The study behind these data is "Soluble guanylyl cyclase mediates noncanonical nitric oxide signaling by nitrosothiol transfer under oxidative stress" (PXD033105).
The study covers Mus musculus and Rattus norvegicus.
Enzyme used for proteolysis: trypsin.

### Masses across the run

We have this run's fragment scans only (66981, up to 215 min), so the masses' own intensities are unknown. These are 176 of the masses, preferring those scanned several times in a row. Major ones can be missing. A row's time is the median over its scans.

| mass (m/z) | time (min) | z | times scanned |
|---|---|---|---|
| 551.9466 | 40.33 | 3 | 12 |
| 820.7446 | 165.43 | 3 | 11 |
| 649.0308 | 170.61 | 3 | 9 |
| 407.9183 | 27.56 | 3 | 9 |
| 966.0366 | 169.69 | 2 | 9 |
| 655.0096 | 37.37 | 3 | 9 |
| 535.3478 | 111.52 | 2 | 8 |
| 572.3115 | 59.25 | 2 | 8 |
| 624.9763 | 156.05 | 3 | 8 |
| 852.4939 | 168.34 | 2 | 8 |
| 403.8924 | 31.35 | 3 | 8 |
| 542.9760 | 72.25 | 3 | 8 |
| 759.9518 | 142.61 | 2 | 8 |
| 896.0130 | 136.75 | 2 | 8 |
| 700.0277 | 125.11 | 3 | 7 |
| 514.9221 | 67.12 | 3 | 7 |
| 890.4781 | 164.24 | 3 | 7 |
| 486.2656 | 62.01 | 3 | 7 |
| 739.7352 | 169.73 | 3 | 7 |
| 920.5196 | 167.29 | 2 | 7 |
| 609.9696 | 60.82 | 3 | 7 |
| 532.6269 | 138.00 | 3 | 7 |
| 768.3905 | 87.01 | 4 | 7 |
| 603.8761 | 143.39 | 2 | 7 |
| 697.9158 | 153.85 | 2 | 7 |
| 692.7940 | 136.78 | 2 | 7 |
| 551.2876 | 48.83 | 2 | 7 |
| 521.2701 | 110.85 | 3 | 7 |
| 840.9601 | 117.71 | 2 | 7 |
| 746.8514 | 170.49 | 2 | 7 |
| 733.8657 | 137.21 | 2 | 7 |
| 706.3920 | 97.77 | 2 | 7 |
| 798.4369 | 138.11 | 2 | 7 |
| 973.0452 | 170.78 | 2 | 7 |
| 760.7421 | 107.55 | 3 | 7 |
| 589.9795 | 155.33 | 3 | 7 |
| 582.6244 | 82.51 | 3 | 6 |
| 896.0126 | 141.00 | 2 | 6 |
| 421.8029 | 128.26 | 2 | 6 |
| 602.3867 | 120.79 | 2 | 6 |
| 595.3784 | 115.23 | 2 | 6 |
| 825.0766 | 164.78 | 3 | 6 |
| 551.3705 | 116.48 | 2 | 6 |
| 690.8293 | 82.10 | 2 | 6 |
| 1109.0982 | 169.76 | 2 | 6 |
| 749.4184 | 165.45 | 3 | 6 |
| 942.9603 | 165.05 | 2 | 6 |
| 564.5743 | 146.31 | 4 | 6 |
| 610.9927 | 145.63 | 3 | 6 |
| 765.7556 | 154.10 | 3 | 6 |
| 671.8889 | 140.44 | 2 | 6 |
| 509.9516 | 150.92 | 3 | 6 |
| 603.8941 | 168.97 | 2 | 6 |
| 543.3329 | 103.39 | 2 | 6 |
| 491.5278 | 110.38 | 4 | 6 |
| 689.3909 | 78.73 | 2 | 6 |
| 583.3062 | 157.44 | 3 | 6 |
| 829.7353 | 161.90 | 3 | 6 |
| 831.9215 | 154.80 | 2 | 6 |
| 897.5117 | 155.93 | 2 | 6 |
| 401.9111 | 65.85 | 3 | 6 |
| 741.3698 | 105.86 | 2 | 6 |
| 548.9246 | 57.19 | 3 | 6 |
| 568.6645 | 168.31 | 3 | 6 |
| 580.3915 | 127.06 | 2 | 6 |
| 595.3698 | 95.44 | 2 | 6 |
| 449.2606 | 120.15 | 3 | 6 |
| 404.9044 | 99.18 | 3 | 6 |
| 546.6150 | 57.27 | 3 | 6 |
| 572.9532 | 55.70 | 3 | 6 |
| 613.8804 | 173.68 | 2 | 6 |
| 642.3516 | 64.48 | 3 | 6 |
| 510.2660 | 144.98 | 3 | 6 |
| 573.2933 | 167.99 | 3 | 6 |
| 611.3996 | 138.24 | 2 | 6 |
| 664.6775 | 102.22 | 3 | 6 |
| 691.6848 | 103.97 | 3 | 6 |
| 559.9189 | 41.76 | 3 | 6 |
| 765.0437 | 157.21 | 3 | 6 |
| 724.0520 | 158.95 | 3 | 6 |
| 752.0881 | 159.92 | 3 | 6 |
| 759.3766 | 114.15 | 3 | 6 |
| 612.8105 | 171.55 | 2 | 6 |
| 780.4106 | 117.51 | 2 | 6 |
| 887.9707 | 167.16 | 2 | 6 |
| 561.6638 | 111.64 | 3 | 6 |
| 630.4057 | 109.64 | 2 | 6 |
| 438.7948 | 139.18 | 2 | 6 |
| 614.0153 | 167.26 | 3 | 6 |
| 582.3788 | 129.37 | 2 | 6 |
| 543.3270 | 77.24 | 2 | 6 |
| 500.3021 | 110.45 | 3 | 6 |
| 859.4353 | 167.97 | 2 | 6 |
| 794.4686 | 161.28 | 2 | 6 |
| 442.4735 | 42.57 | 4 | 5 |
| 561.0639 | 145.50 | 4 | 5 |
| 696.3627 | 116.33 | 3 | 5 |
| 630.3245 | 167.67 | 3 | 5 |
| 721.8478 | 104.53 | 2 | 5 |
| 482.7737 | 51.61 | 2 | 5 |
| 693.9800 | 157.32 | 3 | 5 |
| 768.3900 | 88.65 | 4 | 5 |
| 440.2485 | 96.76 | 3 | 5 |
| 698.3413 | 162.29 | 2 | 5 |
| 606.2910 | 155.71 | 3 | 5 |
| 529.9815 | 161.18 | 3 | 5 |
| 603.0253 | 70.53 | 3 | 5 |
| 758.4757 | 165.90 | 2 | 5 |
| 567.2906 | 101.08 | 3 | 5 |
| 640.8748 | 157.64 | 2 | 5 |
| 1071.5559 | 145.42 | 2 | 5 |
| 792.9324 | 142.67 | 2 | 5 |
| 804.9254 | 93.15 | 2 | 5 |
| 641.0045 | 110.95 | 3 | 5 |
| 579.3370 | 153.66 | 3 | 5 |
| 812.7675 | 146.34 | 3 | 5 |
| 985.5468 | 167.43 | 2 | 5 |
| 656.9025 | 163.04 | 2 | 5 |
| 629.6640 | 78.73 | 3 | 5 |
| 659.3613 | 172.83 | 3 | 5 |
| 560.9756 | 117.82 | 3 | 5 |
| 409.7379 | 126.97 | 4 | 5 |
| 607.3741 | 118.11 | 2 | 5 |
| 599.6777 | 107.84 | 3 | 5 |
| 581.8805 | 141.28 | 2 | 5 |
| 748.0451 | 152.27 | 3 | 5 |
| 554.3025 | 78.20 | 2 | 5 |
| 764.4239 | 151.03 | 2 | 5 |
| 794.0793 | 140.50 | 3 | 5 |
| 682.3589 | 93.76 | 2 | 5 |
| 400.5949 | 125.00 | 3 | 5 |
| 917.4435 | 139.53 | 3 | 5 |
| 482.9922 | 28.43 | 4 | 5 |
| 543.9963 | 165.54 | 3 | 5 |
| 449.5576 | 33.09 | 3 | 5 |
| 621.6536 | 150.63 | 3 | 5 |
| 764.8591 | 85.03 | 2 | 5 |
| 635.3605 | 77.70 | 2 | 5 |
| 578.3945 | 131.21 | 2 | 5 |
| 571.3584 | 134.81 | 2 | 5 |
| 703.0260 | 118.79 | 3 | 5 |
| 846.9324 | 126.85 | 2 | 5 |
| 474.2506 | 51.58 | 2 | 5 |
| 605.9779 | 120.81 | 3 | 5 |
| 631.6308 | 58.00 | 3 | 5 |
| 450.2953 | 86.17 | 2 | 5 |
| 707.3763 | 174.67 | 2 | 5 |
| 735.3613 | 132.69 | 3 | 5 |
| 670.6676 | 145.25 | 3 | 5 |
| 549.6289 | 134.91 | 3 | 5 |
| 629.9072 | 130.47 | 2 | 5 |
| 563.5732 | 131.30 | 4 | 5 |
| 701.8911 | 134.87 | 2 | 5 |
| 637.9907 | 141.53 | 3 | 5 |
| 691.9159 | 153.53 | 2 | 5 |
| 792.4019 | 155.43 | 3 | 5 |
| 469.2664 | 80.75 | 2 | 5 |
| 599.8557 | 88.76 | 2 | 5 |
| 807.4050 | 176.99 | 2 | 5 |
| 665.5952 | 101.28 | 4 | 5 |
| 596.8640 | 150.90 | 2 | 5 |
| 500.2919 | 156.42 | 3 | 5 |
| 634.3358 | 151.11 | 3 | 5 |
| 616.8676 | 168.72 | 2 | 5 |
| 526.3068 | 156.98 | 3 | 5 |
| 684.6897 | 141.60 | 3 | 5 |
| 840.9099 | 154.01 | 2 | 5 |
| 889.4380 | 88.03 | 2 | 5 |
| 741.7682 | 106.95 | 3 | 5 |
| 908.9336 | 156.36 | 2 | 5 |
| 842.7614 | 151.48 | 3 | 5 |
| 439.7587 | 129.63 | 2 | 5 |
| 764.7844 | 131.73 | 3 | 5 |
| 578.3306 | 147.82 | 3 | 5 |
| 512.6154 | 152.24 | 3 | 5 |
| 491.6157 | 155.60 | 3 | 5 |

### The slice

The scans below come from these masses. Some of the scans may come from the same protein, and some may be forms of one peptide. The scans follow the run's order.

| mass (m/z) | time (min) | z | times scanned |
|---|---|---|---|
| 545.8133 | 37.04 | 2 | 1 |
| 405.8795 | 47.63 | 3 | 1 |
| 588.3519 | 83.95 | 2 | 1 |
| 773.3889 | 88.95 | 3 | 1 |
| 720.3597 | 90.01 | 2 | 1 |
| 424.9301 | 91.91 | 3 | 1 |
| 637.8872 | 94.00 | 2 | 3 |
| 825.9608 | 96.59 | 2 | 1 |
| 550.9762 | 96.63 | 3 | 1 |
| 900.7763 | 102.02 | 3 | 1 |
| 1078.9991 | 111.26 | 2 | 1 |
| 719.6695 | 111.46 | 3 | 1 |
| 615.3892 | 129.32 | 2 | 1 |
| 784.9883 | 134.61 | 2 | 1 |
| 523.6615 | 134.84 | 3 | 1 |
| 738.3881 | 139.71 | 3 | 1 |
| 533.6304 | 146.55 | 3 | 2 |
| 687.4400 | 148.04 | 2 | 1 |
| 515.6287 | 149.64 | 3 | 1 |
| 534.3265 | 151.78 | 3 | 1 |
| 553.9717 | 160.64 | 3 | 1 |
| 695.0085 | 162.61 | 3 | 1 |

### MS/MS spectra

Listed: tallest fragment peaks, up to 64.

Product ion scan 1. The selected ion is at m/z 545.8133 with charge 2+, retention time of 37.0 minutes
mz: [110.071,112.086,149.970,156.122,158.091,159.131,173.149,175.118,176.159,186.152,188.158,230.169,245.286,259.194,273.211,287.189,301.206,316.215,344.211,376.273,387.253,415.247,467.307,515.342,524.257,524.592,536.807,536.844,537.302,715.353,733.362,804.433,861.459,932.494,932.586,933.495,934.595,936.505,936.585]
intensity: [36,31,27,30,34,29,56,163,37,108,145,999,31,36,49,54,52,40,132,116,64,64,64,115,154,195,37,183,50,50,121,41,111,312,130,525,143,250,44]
Proposed sequence: (+229.16)-GGAGNEK(+229.16) - 40%; alternatively something else - 60%
Source protein: Probable ATP-dependent RNA helicase DDX46 (Ddx46, Q62780, Rattus norvegicus), if the peptide is right
Marked peaks: tag ion (230.169); a1 (259.194); b1 (287.189); a2 (316.215); b2 (344.211); y1 (376.273); a3 (387.253); b3 (415.247); parent-H2O²⁺ (536.807); parent-NH3²⁺ (537.302); b6 (715.353); y6 (804.433)

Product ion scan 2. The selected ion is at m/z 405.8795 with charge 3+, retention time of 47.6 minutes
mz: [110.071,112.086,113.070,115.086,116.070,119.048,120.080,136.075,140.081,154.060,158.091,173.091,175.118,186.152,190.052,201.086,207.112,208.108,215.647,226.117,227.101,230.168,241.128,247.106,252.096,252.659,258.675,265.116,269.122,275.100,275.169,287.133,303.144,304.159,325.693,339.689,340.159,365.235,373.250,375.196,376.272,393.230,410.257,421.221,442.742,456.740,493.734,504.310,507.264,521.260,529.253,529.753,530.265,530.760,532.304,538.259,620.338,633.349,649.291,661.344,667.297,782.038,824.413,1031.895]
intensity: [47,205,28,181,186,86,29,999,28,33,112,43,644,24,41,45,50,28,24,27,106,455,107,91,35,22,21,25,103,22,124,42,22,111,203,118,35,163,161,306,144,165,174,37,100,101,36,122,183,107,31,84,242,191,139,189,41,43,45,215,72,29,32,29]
Proposed sequence: (+229.16)-YREYAER - 99%
Source protein: Pre-mRNA 3'-end-processing factor FIP1 (Fip1l1, Q5U317, Rattus norvegicus)
Marked peaks: R-NH3 immonium (112.086); Y immonium (136.075); y1-NH3 (158.091); int. AE-CO (173.091); y1 (175.118); int. AE (201.086); tag ion (230.168); b2²⁺ (275.169); y2-NH3 (287.133); y2 (304.159); b3²⁺ (339.689); a1 (365.235); y3 (375.196); b1 (393.230); b4²⁺ (421.221); b5²⁺ (456.740); b6²⁺ (521.260); b2-NH3 (532.304); y4 (538.259); y5-H2O (649.291); b3-NH3 (661.344); y5 (667.297); b4-NH3 (824.413)

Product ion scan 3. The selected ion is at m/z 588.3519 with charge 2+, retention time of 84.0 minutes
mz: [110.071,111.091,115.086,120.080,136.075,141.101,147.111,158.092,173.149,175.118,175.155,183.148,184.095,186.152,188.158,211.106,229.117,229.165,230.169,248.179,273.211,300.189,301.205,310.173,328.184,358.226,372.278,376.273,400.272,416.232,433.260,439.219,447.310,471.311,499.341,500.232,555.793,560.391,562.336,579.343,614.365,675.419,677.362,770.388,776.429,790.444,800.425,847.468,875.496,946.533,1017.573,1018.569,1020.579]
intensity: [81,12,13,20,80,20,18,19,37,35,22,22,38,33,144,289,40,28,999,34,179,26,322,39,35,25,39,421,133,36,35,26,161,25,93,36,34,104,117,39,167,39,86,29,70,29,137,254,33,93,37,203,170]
Proposed sequence: (+229.16)-AVVDADK(+229.16) - 98%
Source protein: Probable ATP-dependent RNA helicase DDX46 (Ddx46, Q62780, Rattus norvegicus) (or a close relative)
Marked peaks: tag ion (230.169); a1 (273.211); b1 (301.205); a2 (372.278); y1 (376.273); b2 (400.272); b3 (499.341); y3 (562.336); parent-H2O²⁺ (579.343); b4 (614.365); y4 (677.362); y5 (776.429); b6 (800.425); y6 (875.496)

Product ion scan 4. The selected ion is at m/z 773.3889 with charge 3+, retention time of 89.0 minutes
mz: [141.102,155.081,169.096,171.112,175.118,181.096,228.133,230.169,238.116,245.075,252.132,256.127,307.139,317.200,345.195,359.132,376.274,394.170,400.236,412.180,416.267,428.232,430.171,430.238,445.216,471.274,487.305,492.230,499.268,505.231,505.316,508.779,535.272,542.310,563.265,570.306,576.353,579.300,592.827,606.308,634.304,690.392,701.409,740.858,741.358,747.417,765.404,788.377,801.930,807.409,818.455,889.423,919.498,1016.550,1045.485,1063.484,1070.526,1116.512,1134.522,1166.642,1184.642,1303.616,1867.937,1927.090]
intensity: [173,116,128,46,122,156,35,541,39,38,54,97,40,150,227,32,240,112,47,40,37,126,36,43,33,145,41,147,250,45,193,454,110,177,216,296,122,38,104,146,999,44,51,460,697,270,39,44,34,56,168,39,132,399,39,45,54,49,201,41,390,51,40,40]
Proposed sequence: (+229.16)-DM(+15.99)AAPGTSSAPAPTAGNAEK(+229.16) - 99%
Source protein: Probable ATP-dependent RNA helicase DDX46 (Ddx46, Q62780, Rattus norvegicus)
Marked peaks: int. AP-CO (141.102); int. PG (155.081); int. AP (169.096); tag ion (230.169); int. PGT-H2O (238.116); int. PGT (256.127); a1 (317.200); b1 (345.195); y1 (376.274); b2-CH4SO (428.232); y2-H2O (487.305); b2 (492.230); b3-CH4SO (499.268); y2 (505.316); y8²⁺ (508.779); a3 (535.272); b3 (563.265); b4-CH4SO (570.306); y3 (576.353); y10²⁺ (592.827); a4 (606.308); b4 (634.304); y4 (690.392); y5 (747.417); b6 (788.377); y6 (818.455); b7 (889.423); y7 (919.498); y8 (1016.550); b9-H2O (1045.485); b9 (1063.484); b10-CH4SO (1070.526); b10-H2O (1116.512); b10 (1134.522); y10 (1184.642)

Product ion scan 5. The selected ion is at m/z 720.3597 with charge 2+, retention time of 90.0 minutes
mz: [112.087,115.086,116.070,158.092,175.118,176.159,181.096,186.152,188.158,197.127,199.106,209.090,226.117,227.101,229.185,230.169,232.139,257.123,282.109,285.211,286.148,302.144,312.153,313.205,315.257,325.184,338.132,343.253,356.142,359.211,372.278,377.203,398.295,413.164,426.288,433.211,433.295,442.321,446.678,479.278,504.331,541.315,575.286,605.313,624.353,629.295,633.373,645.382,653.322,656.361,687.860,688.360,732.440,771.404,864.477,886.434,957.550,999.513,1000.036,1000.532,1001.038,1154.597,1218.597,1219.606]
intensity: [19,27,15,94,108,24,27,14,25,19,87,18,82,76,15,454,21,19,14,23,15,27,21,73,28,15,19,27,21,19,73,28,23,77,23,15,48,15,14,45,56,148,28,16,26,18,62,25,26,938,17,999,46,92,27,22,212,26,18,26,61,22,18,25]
Proposed sequence: (+229.16)-M(+15.99)IDM(+15.99)LAANSGR - 90%
Source protein: Probable ATP-dependent RNA helicase DDX46 (Ddx46, Q62780, Rattus norvegicus)
Marked peaks: R-NH3 immonium (112.087); y1-NH3 (158.092); y1 (175.118); tag ion (230.169); y2 (232.139); y3-NH3 (302.144); b1 (377.203); b2-CH4SO (426.288); y4 (433.211); b3-CH4SO (541.315); y6 (575.286); b3 (605.313); parent-CH4SO²⁺ (688.360); y8-CH4SO (771.404); y9-CH4SO (886.434); y10-CH4SO (999.513)

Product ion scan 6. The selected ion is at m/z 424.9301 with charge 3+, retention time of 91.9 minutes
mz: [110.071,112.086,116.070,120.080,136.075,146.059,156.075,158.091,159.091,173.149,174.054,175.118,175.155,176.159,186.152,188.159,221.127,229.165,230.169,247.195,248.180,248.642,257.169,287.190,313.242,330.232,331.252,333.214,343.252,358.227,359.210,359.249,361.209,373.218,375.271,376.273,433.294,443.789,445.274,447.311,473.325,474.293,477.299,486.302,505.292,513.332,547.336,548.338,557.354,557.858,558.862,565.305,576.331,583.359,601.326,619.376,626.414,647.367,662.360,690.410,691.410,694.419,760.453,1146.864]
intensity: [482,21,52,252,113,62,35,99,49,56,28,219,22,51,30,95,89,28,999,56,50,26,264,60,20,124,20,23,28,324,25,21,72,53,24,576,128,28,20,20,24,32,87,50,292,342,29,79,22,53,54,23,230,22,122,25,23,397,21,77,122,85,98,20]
Proposed sequence: (+229.16)-QFAAIHK(+229.16) - 99%
Source protein: Ubiquitin conjugation factor E4 A (Ube4a, Q6P7A2, Rattus norvegicus)
Marked peaks: H immonium (110.071); F immonium (120.080); tag ion (230.169); y2²⁺ (257.169); a1 (330.232); b1 (358.227); y1-NH3 (359.249); y1 (376.273); a2 (477.299); b2 (505.292); y2 (513.332); a3 (548.338); b3 (576.331); a4 (619.376); y3 (626.414); b4 (647.367); b5 (760.453)

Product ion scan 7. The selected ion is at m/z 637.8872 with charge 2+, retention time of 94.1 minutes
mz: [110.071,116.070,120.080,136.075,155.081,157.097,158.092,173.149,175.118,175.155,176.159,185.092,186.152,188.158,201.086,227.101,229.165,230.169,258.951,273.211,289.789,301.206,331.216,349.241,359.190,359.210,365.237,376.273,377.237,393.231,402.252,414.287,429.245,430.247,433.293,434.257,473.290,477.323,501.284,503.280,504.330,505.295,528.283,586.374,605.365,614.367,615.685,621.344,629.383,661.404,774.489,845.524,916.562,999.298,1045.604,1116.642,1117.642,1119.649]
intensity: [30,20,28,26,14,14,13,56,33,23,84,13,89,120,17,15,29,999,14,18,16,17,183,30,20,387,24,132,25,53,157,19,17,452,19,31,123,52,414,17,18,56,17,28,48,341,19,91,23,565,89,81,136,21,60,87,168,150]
Proposed sequence: (+229.16)-EAALPSTK(+229.16) - 99%
Source protein: Pre-mRNA 3'-end-processing factor FIP1 (Fip1l1, Q5U317, Rattus norvegicus)
Marked peaks: int. PS-CO (157.097); int. PS (185.092); tag ion (230.169); a1 (331.216); b1 (359.210); y1 (376.273); a2 (402.252); b2 (430.247); a3 (473.290); y2 (477.323); b3 (501.284); a4 (586.374); b4 (614.367); y4 (661.404); y5 (774.489); y6 (845.524); y7 (916.562)

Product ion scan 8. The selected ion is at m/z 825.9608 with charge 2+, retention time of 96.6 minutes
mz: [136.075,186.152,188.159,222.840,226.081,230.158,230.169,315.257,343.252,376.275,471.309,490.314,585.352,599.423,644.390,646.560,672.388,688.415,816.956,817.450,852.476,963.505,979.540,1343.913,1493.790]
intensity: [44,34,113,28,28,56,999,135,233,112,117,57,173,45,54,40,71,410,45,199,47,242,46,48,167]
Proposed sequence: (+229.16)-LQNSYQPTNK(+229.16) - 99%
Source protein: Probable ATP-dependent RNA helicase DDX46 (Ddx46, Q62780, Rattus norvegicus)
Marked peaks: Y immonium (136.075); tag ion (230.169); a1 (315.257); b1 (343.252); y1 (376.275); b2 (471.309); y2 (490.314); b3 (585.352); a4 (644.390); b4 (672.388); y4 (688.415); parent-H2O²⁺ (816.956); parent-NH3²⁺ (817.450); b6 (963.505); y6 (979.540)

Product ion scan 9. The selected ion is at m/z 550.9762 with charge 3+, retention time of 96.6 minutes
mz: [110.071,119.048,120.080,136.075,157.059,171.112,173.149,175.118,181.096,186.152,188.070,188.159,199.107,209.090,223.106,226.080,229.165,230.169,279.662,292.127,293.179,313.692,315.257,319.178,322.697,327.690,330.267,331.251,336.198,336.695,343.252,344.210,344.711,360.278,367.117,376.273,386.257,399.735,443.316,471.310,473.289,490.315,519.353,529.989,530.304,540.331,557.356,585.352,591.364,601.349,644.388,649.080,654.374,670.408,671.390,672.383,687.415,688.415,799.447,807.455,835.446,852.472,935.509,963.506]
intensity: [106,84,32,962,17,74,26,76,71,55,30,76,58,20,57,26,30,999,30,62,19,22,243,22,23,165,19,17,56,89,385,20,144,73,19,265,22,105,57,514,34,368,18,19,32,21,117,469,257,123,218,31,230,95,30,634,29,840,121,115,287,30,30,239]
The same neutral mass as scan 8, in a different charge state and at about the same time. Shared peaks include that scan's b1, b2, b3, b4, b6, y1, y2 and y4.
Proposed sequence: (+229.16)-LQNSYQPTNK(+229.16) - 99%
Source protein: Probable ATP-dependent RNA helicase DDX46 (Ddx46, Q62780, Rattus norvegicus)
Marked peaks: Y immonium (136.075); int. PT-CO (171.112); int. PT-H2O (181.096); int. PT (199.107); tag ion (230.169); int. YQ (292.127); a1 (315.257); y4-NH3²⁺ (336.198); b1 (343.252); y4²⁺ (344.711); y1 (376.273); y5-H2O²⁺ (399.735); a2 (443.316); b2 (471.310); y2-NH3 (473.289); y2 (490.315); a3 (557.356); b3 (585.352); y3 (591.364); a4 (644.388); b4-H2O (654.374); y4-H2O (670.408); y4-NH3 (671.390); b4 (672.383); y4 (688.415); y5-NH3 (799.447); a5 (807.455); b5 (835.446); a6 (935.509); b6 (963.506)

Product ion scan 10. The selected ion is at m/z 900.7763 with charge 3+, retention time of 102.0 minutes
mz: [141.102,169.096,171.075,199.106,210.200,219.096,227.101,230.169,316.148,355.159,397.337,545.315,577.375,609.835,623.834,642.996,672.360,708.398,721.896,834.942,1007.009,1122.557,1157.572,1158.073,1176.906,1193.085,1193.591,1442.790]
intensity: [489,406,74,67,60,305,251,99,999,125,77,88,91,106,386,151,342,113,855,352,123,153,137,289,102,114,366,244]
Proposed sequence: (+229.16)-EGK(+229.16)EAGSEPVPEQESTEAAPAE - 90%
Source protein: Pre-mRNA 3'-end-processing factor FIP1 (Fip1l1, Q5U317, Rattus norvegicus)
Marked peaks: int. AP-CO (141.102); int. AP (169.096); int. EP-CO (199.106); y2 (219.096); int. EP (227.101); tag ion (230.169); y3 (316.148); int. PEQ (355.159); b8²⁺ (623.834); b9²⁺ (672.360); b10²⁺ (721.896); b12²⁺ (834.942); b15²⁺ (1007.009); b18²⁺ (1157.572); b18²⁺ iso1 (1158.073); b19²⁺ (1193.085); b10 (1442.790)

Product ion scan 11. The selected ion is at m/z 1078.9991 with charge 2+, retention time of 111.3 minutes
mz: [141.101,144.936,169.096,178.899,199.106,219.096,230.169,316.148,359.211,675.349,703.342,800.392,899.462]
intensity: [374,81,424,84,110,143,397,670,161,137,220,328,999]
Compared with scan 10, this peptide measures about 543.32 Da lighter. The peaks in common include scan 10's y2 and y3. Shifted by that mass: scan 10's b10 to 899.462 (b7 here).
Proposed sequence: (+229.16)-EAGSEPVPEQESTEAAPAE - 90%
Source protein: Pre-mRNA 3'-end-processing factor FIP1 (Fip1l1, Q5U317, Rattus norvegicus)
Marked peaks: int. AP-CO (141.101); int. AP (169.096); y2 (219.096); tag ion (230.169); y3 (316.148); b1 (359.211); a5 (675.349); b5 (703.342); b6 (800.392); b7 (899.462)

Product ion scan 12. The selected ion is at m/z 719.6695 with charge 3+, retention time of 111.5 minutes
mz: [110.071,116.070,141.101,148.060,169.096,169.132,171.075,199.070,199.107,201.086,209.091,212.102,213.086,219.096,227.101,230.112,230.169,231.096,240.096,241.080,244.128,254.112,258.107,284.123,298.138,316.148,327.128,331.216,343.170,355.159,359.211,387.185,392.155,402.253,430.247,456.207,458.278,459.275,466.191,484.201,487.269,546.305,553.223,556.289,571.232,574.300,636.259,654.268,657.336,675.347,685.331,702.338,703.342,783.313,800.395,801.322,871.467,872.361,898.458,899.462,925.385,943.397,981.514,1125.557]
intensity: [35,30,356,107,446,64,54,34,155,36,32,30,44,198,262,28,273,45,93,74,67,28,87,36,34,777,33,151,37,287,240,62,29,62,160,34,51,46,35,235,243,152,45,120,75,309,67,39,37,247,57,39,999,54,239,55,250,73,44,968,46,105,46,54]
Same neutral mass as scan 11, at another charge and at about the same time. Shared peaks include scan 11's b1, b5, b6, b7, y2 and y3.
Proposed sequence: (+229.16)-EAGSEPVPEQESTEAAPAE - 99%
Source protein: Pre-mRNA 3'-end-processing factor FIP1 (Fip1l1, Q5U317, Rattus norvegicus)
Marked peaks: int. AP-CO (141.101); y1 (148.060); int. AP (169.096); int. EP-CO (199.107); y2-H2O (201.086); int. EP-H2O (209.091); int. TE-H2O (213.086); y2 (219.096); int. EP (227.101); int. EQ-CO (230.112); tag ion (230.169); int. TE (231.096); int. EQ-H2O (240.096); int. EQ (258.107); y3-H2O (298.138); y3 (316.148); a1 (331.216); int. PEQ (355.159); b1 (359.211); y4 (387.185); a2 (402.253); b2 (430.247); a3 (459.275); int. PEQE (484.201); b3 (487.269); a4 (546.305); b4-H2O (556.289); int. PEQES (571.232); b4 (574.300); a5 (675.347); b5-H2O (685.331); b5 (703.342); b6 (800.395); a7 (871.467); b7 (899.462); b9 (1125.557)

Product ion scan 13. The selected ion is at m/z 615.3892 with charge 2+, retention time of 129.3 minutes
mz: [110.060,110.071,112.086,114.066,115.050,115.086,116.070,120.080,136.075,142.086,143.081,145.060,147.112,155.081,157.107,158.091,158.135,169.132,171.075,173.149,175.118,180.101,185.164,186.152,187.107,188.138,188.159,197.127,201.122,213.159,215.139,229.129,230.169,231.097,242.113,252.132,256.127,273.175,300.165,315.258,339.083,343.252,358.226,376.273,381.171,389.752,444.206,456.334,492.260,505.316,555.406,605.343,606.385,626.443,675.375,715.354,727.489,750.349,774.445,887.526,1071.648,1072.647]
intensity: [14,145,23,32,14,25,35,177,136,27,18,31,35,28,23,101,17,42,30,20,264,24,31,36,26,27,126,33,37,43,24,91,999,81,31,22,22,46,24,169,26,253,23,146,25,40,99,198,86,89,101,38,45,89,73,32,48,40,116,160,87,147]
Proposed sequence: (+229.16)-LLVATSVAAR - 85%; alternatively something else - 15%
Source protein: Probable ATP-dependent RNA helicase DDX46 (Ddx46, Q62780, Rattus norvegicus)
Marked peaks: R-NH3 immonium (112.086); y1-H2O (157.107); y1-NH3 (158.091); y1 (175.118); y2-NH3 (229.129); tag ion (230.169); y3-NH3 (300.165); a1 (315.258); b1 (343.252); b2 (456.334); b3 (555.406); parent-H2O²⁺ (606.385); b4 (626.443); y7 (675.375); b5 (727.489); y8 (774.445); y9 (887.526)

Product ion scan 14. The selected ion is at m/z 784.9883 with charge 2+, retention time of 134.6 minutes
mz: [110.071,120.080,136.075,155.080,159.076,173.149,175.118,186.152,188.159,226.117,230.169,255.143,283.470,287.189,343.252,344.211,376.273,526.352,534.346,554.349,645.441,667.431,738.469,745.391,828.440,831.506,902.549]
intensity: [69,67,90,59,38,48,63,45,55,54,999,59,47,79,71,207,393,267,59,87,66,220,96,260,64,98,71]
Proposed sequence: (+229.16)-GGPLLAPTVSAK(+229.16) - 99%
Source protein: Probable ATP-dependent RNA helicase DDX46 (Ddx46, Q62780, Rattus norvegicus)
Marked peaks: tag ion (230.169); b1 (287.189); b2 (344.211); y1 (376.273); a4 (526.352); y3 (534.346); b4 (554.349); b5 (667.431); b6 (738.469); y6 (831.506); y7 (902.549)

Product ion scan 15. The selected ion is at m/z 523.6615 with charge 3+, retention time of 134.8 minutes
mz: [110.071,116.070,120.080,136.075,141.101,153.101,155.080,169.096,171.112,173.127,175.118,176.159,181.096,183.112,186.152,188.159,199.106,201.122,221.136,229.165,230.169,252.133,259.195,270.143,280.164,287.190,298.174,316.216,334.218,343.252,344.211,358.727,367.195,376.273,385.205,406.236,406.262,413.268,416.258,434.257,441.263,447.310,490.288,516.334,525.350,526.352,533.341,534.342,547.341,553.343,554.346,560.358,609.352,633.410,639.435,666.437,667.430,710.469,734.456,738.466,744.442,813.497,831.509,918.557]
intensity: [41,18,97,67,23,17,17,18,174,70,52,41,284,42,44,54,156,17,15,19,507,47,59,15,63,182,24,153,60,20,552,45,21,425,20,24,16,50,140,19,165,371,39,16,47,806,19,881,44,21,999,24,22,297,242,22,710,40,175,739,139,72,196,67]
Same neutral mass as scan 14, at another charge and at about the same time. The peaks in common include scan 14's b1, b2, b4, b5, b6, y1, y3 and y6.
Proposed sequence: (+229.16)-GGPLLAPTVSAK(+229.16) - 99%
Source protein: Probable ATP-dependent RNA helicase DDX46 (Ddx46, Q62780, Rattus norvegicus)
Marked peaks: int. AP-CO (141.101); int. GP (155.080); int. AP (169.096); int. PT-CO (171.112); int. TV-CO (173.127); int. PT-H2O (181.096); int. TV-H2O (183.112); int. PT (199.106); int. TV (201.122); tag ion (230.169); int. APT-H2O (252.133); a1 (259.195); int. APT (270.143); int. PTV-H2O (280.164); b1 (287.190); int. PTV (298.174); a2 (316.216); b2 (344.211); y5-H2O²⁺ (358.727); y1 (376.273); int. PTVS (385.205); a3 (413.268); y6²⁺ (416.258); b3 (441.263); y2 (447.310); y3-H2O (516.334); a4 (526.352); y3 (534.342); b4 (554.346); y4 (633.410); a5 (639.435); b5 (667.430); a6 (710.469); y5 (734.456); b6 (738.466); y6-H2O (813.497); y6 (831.509); b8-H2O (918.557)

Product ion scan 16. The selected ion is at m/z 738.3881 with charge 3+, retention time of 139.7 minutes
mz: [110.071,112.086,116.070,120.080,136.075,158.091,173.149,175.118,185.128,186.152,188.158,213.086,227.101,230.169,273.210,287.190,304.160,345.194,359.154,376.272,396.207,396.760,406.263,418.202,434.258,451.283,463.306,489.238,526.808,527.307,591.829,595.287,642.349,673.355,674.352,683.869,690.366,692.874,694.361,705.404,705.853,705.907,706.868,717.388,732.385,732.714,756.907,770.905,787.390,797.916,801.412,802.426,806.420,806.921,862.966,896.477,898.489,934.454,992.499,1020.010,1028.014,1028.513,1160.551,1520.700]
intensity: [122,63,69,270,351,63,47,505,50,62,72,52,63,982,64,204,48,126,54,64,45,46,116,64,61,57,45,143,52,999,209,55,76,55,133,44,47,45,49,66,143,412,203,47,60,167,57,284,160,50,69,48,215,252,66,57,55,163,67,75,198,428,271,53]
Proposed sequence: (+229.16)-GFK(+229.16)FDETEQALANER - 99%
Source protein: Probable ATP-dependent RNA helicase DDX46 (Ddx46, Q62780, Rattus norvegicus)
Marked peaks: R-NH3 immonium (112.086); F immonium (120.080); y1-NH3 (158.091); y1 (175.118); int. AL (185.128); tag ion (230.169); b1 (287.190); y2 (304.160); int. TEQ (359.154); a2 (406.263); y3 (418.202); b2 (434.258); y4 (489.238); b5²⁺ (527.307); b6²⁺ (591.829); b7²⁺ (642.349); y6 (673.355); b8²⁺ (706.868); parent-H2O³⁺ (732.385); parent-NH3³⁺ (732.714); b9²⁺ (770.905); b10-NH3²⁺ (797.916); y7 (801.412); b10²⁺ (806.420); b10²⁺ iso1 (806.921); b11²⁺ (862.966); b12²⁺ (898.489); b14²⁺ (1020.010); y10 (1160.551)

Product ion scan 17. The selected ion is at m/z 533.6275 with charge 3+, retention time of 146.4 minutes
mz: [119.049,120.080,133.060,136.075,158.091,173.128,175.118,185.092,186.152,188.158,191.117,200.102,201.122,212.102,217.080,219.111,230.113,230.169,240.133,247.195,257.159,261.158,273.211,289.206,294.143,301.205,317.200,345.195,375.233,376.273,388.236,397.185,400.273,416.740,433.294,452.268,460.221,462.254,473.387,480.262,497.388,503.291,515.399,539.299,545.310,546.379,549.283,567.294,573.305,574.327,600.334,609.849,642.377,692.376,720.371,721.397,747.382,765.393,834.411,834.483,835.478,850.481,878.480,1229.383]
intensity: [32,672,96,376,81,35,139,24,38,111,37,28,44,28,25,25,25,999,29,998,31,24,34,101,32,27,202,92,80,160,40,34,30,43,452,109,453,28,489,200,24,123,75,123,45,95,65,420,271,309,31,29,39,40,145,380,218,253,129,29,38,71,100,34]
Proposed sequence: (+229.16)-SYSPTLFAQTVR - 99%
Source protein: Ubiquitin conjugation factor E4 A (Ube4a, Q6P7A2, Rattus norvegicus)
Marked peaks: F immonium (120.080); Y immonium (136.075); y1-NH3 (158.091); int. TV-CO (173.128); y1 (175.118); int. SP (185.092); int. FA-CO (191.117); int. AQ (200.102); int. TV (201.122); int. QT-H2O (212.102); int. FA (219.111); int. QT (230.113); tag ion (230.169); y2-NH3 (257.159); int. LF (261.158); a1 (289.206); b1 (317.200); y3 (375.233); a2 (452.268); b2-H2O (462.254); b2 (480.262); y4 (503.291); a3 (539.299); b3-H2O (549.283); b3 (567.294); y5 (574.327); y6 (721.397); b5-H2O (747.382); b5 (765.393); y7 (834.483); a6 (850.481); b6 (878.480)

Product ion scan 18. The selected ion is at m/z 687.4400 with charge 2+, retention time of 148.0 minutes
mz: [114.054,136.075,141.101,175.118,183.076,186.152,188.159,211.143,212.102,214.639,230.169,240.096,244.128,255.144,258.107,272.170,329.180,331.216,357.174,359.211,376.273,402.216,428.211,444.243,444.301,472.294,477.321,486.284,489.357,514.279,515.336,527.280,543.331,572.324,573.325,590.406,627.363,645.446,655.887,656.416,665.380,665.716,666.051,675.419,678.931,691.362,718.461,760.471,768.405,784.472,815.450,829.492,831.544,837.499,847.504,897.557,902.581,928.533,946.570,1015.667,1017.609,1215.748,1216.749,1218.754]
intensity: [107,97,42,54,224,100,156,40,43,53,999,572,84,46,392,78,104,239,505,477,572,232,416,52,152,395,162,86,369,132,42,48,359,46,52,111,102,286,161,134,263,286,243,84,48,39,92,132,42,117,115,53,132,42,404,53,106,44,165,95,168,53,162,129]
Proposed sequence: (+229.16)-ELALQITK(+229.16) - 99%
Source protein: Probable ATP-dependent RNA helicase DDX46 (Ddx46, Q62780, Rattus norvegicus)
Marked peaks: tag ion (230.169); a1 (331.216); b1 (359.211); y1 (376.273); a2 (444.301); b2 (472.294); y2 (477.321); a3 (515.336); b3 (543.331); y3 (590.406); b4 (656.416); parent-NH3²⁺ (678.931); y4 (718.461); b5 (784.472); y5 (831.544); b6 (897.557); y6 (902.581); y7 (1015.667)

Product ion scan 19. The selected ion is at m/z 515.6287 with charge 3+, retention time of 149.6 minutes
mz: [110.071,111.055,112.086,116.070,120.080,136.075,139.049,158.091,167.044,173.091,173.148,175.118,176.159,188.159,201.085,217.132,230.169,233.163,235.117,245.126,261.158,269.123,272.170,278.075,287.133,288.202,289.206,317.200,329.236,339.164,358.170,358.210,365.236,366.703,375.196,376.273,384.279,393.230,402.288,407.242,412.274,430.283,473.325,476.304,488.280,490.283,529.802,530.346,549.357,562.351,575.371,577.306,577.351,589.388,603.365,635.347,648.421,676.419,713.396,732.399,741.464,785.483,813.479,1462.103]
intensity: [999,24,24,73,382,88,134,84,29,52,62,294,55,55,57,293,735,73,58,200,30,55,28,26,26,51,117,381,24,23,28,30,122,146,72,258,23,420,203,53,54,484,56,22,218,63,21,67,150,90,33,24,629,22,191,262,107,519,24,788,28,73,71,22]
Proposed sequence: (+229.16)-SLFVHPFLAER - 99%
Source protein: Ubiquitin conjugation factor E4 A (Ube4a, Q6P7A2, Rattus norvegicus)
Marked peaks: H immonium (110.071); R-NH3 immonium (112.086); F immonium (120.080); y1-NH3 (158.091); int. AE-CO (173.091); y1 (175.118); int. AE (201.085); int. PF-CO (217.132); tag ion (230.169); int. LF-CO (233.163); int. HP (235.117); int. PF (245.126); int. LF (261.158); y2-NH3 (287.133); a1 (289.206); b1 (317.200); y3-NH3 (358.170); int. PFL (358.210); y6²⁺ (366.703); y3 (375.196); a2 (402.288); b5²⁺ (407.242); b2-H2O (412.274); b2 (430.283); y4 (488.280); a3 (549.357); b3 (577.351); y5 (635.347); a4 (648.421); b4 (676.419); y6 (732.399); a5 (785.483); b5 (813.479)

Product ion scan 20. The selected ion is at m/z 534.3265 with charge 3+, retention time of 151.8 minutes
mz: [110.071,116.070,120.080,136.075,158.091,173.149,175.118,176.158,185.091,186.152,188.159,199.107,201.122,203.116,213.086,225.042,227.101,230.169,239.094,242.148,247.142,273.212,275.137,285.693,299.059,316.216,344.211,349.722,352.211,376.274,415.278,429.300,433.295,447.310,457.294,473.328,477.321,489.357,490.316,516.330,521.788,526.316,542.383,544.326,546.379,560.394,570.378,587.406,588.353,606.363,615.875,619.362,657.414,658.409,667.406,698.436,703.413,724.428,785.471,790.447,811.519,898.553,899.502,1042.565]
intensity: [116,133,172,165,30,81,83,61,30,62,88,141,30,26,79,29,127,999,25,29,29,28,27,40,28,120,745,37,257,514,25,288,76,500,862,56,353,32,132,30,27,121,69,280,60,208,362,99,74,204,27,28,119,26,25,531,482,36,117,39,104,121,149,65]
Proposed sequence: (+229.16)-NLLQLSPETK(+229.16) - 99%
Source protein: Ubiquitin conjugation factor E4 A (Ube4a, Q6P7A2, Rattus norvegicus)
Marked peaks: int. SP (185.091); int. PE-CO (199.107); int. LS (201.122); int. PE (227.101); tag ion (230.169); int. LQ (242.148); a1 (316.216); b1 (344.211); y4²⁺ (352.211); y1 (376.274); a2 (429.300); b2 (457.294); y2 (477.321); a3 (542.383); b3 (570.378); y3-H2O (588.353); y3 (606.363); b4 (698.436); y4 (703.413); y5 (790.447); b5 (811.519); b6 (898.553)

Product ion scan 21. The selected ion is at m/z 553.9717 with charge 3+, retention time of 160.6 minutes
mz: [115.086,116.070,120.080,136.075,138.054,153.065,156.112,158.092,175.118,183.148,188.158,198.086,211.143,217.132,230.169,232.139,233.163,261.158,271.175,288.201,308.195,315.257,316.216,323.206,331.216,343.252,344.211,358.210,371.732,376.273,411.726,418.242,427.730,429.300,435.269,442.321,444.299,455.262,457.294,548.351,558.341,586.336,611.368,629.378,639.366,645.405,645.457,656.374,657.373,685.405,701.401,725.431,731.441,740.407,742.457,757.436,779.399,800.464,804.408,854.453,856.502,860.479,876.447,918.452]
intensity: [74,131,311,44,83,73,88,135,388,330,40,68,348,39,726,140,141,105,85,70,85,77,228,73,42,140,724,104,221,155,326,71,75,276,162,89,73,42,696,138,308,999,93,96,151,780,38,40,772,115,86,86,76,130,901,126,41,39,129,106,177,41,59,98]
Proposed sequence: (+229.16)-NLEAM(+15.99)NPPLFLR - 99%
Source protein: Ubiquitin conjugation factor E4 A (Ube4a, Q6P7A2, Rattus norvegicus)
Marked peaks: F immonium (120.080); y1-NH3 (158.092); y1 (175.118); int. PL-CO (183.148); int. PL (211.143); tag ion (230.169); int. LF-CO (233.163); int. LF (261.158); y2-NH3 (271.175); y2 (288.201); int. PPL (308.195); a1 (316.216); y5²⁺ (323.206); b1 (344.211); int. PLF (358.210); y6²⁺ (371.732); y3-NH3 (418.242); a2 (429.300); y3 (435.269); int. PPLF (455.262); b2 (457.294); y4 (548.351); a3 (558.341); b3 (586.336); a4 (629.378); b4-H2O (639.366); y5 (645.405); b4 (657.373); y6-NH3 (725.431); b5-CH4SO (740.407); y6 (742.457); b5 (804.408); b6-CH4SO (854.453); y7 (856.502); b6 (918.452)

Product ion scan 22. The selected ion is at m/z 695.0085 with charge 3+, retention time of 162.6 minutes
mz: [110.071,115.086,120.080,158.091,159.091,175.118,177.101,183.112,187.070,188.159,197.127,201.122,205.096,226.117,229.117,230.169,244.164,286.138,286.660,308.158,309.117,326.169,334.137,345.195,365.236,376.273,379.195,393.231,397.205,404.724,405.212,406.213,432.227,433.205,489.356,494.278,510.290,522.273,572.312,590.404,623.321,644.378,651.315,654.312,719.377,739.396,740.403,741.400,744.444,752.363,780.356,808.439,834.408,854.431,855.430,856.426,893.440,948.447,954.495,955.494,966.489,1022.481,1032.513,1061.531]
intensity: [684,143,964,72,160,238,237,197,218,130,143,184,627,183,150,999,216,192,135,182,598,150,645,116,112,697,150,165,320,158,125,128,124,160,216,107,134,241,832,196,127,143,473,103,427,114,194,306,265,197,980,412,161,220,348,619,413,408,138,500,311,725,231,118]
Proposed sequence: (+229.16)-YEEELEINDFPQTAR - 99%
Source protein: Probable ATP-dependent RNA helicase DDX46 (Ddx46, Q62780, Rattus norvegicus)
Marked peaks: F immonium (120.080); y1-NH3 (158.091); y1 (175.118); tag ion (230.169); y5²⁺ (286.660); a1 (365.236); b1 (393.231); a2 (494.278); b2 (522.273); y5 (572.312); a3 (623.321); b3 (651.315); y6 (719.377); a4 (752.363); b4 (780.356); y7 (834.408); b5 (893.440); y8 (948.447); b6 (1022.481); y9 (1061.531)

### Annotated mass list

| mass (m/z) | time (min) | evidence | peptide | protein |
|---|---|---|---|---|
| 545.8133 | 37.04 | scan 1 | (+229.16)-GGAGNEK(+229.16) (only a guess) | Ddx46, if the peptide is right |
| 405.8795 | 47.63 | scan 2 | (+229.16)-YREYAER | Fip1l1 |
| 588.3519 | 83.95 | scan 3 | (+229.16)-AVVDADK(+229.16) | Ddx46 (or a close relative) |
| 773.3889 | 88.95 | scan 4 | (+229.16)-DM(+15.99)AAPGTSSAPAPTAGNAEK(+229.16) | Ddx46 |
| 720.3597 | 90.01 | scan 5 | (+229.16)-M(+15.99)IDM(+15.99)LAANSGR | Ddx46 |
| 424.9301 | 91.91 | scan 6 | (+229.16)-QFAAIHK(+229.16) | Ube4a |
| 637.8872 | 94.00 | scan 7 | (+229.16)-EAALPSTK(+229.16) | Fip1l1 |
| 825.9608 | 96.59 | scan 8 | (+229.16)-LQNSYQPTNK(+229.16) | Ddx46 |
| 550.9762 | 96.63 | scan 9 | (+229.16)-LQNSYQPTNK(+229.16) | Ddx46 |
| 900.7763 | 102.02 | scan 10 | (+229.16)-EGK(+229.16)EAGSEPVPEQESTEAAPAE | Fip1l1 |
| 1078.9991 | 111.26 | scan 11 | (+229.16)-EAGSEPVPEQESTEAAPAE | Fip1l1 |
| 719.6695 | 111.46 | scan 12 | (+229.16)-EAGSEPVPEQESTEAAPAE | Fip1l1 |
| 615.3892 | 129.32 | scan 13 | (+229.16)-LLVATSVAAR | Ddx46 |
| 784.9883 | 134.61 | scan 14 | (+229.16)-GGPLLAPTVSAK(+229.16) | Ddx46 |
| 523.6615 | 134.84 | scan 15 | (+229.16)-GGPLLAPTVSAK(+229.16) | Ddx46 |
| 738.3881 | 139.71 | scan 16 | (+229.16)-GFK(+229.16)FDETEQALANER | Ddx46 |
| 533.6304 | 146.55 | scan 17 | (+229.16)-SYSPTLFAQTVR | Ube4a |
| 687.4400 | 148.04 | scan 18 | (+229.16)-ELALQITK(+229.16) | Ddx46 |
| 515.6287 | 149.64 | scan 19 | (+229.16)-SLFVHPFLAER | Ube4a |
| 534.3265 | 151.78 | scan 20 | (+229.16)-NLLQLSPETK(+229.16) | Ube4a |
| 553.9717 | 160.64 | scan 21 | (+229.16)-NLEAM(+15.99)NPPLFLR | Ube4a |
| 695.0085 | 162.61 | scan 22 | (+229.16)-YEEELEINDFPQTAR | Ddx46 |

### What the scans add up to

- Scans 2, 7, 10, 11 and 12: 4 peptides of Pre-mRNA 3'-end-processing factor FIP1 (Fip1l1, Q5U317, Rattus norvegicus). These scans cover residues 223-230, 449-455 and 515-536 of its 536 residues.
- Scans 3, 4, 5, 8, 9, 13, 14, 15, 16, 18 and 22: 9 peptides of Probable ATP-dependent RNA helicase DDX46 (Ddx46, Q62780, Rattus norvegicus). These scans cover residues 273-279, 456-463, 506-516, 672-681, 777-791, 829-848, 884-895, 933-947 and 1017-1026 of its 1032 residues. 1 of the peptides could also come from a close relative. Scan 1 may belong here too.
- Scans 6, 17, 19, 20 and 21: 5 peptides of Ubiquitin conjugation factor E4 A (Ube4a, Q6P7A2, Rattus norvegicus). These scans cover residues 27-33, 387-396, 775-786, 866-876 and 938-949 of its 1066 residues.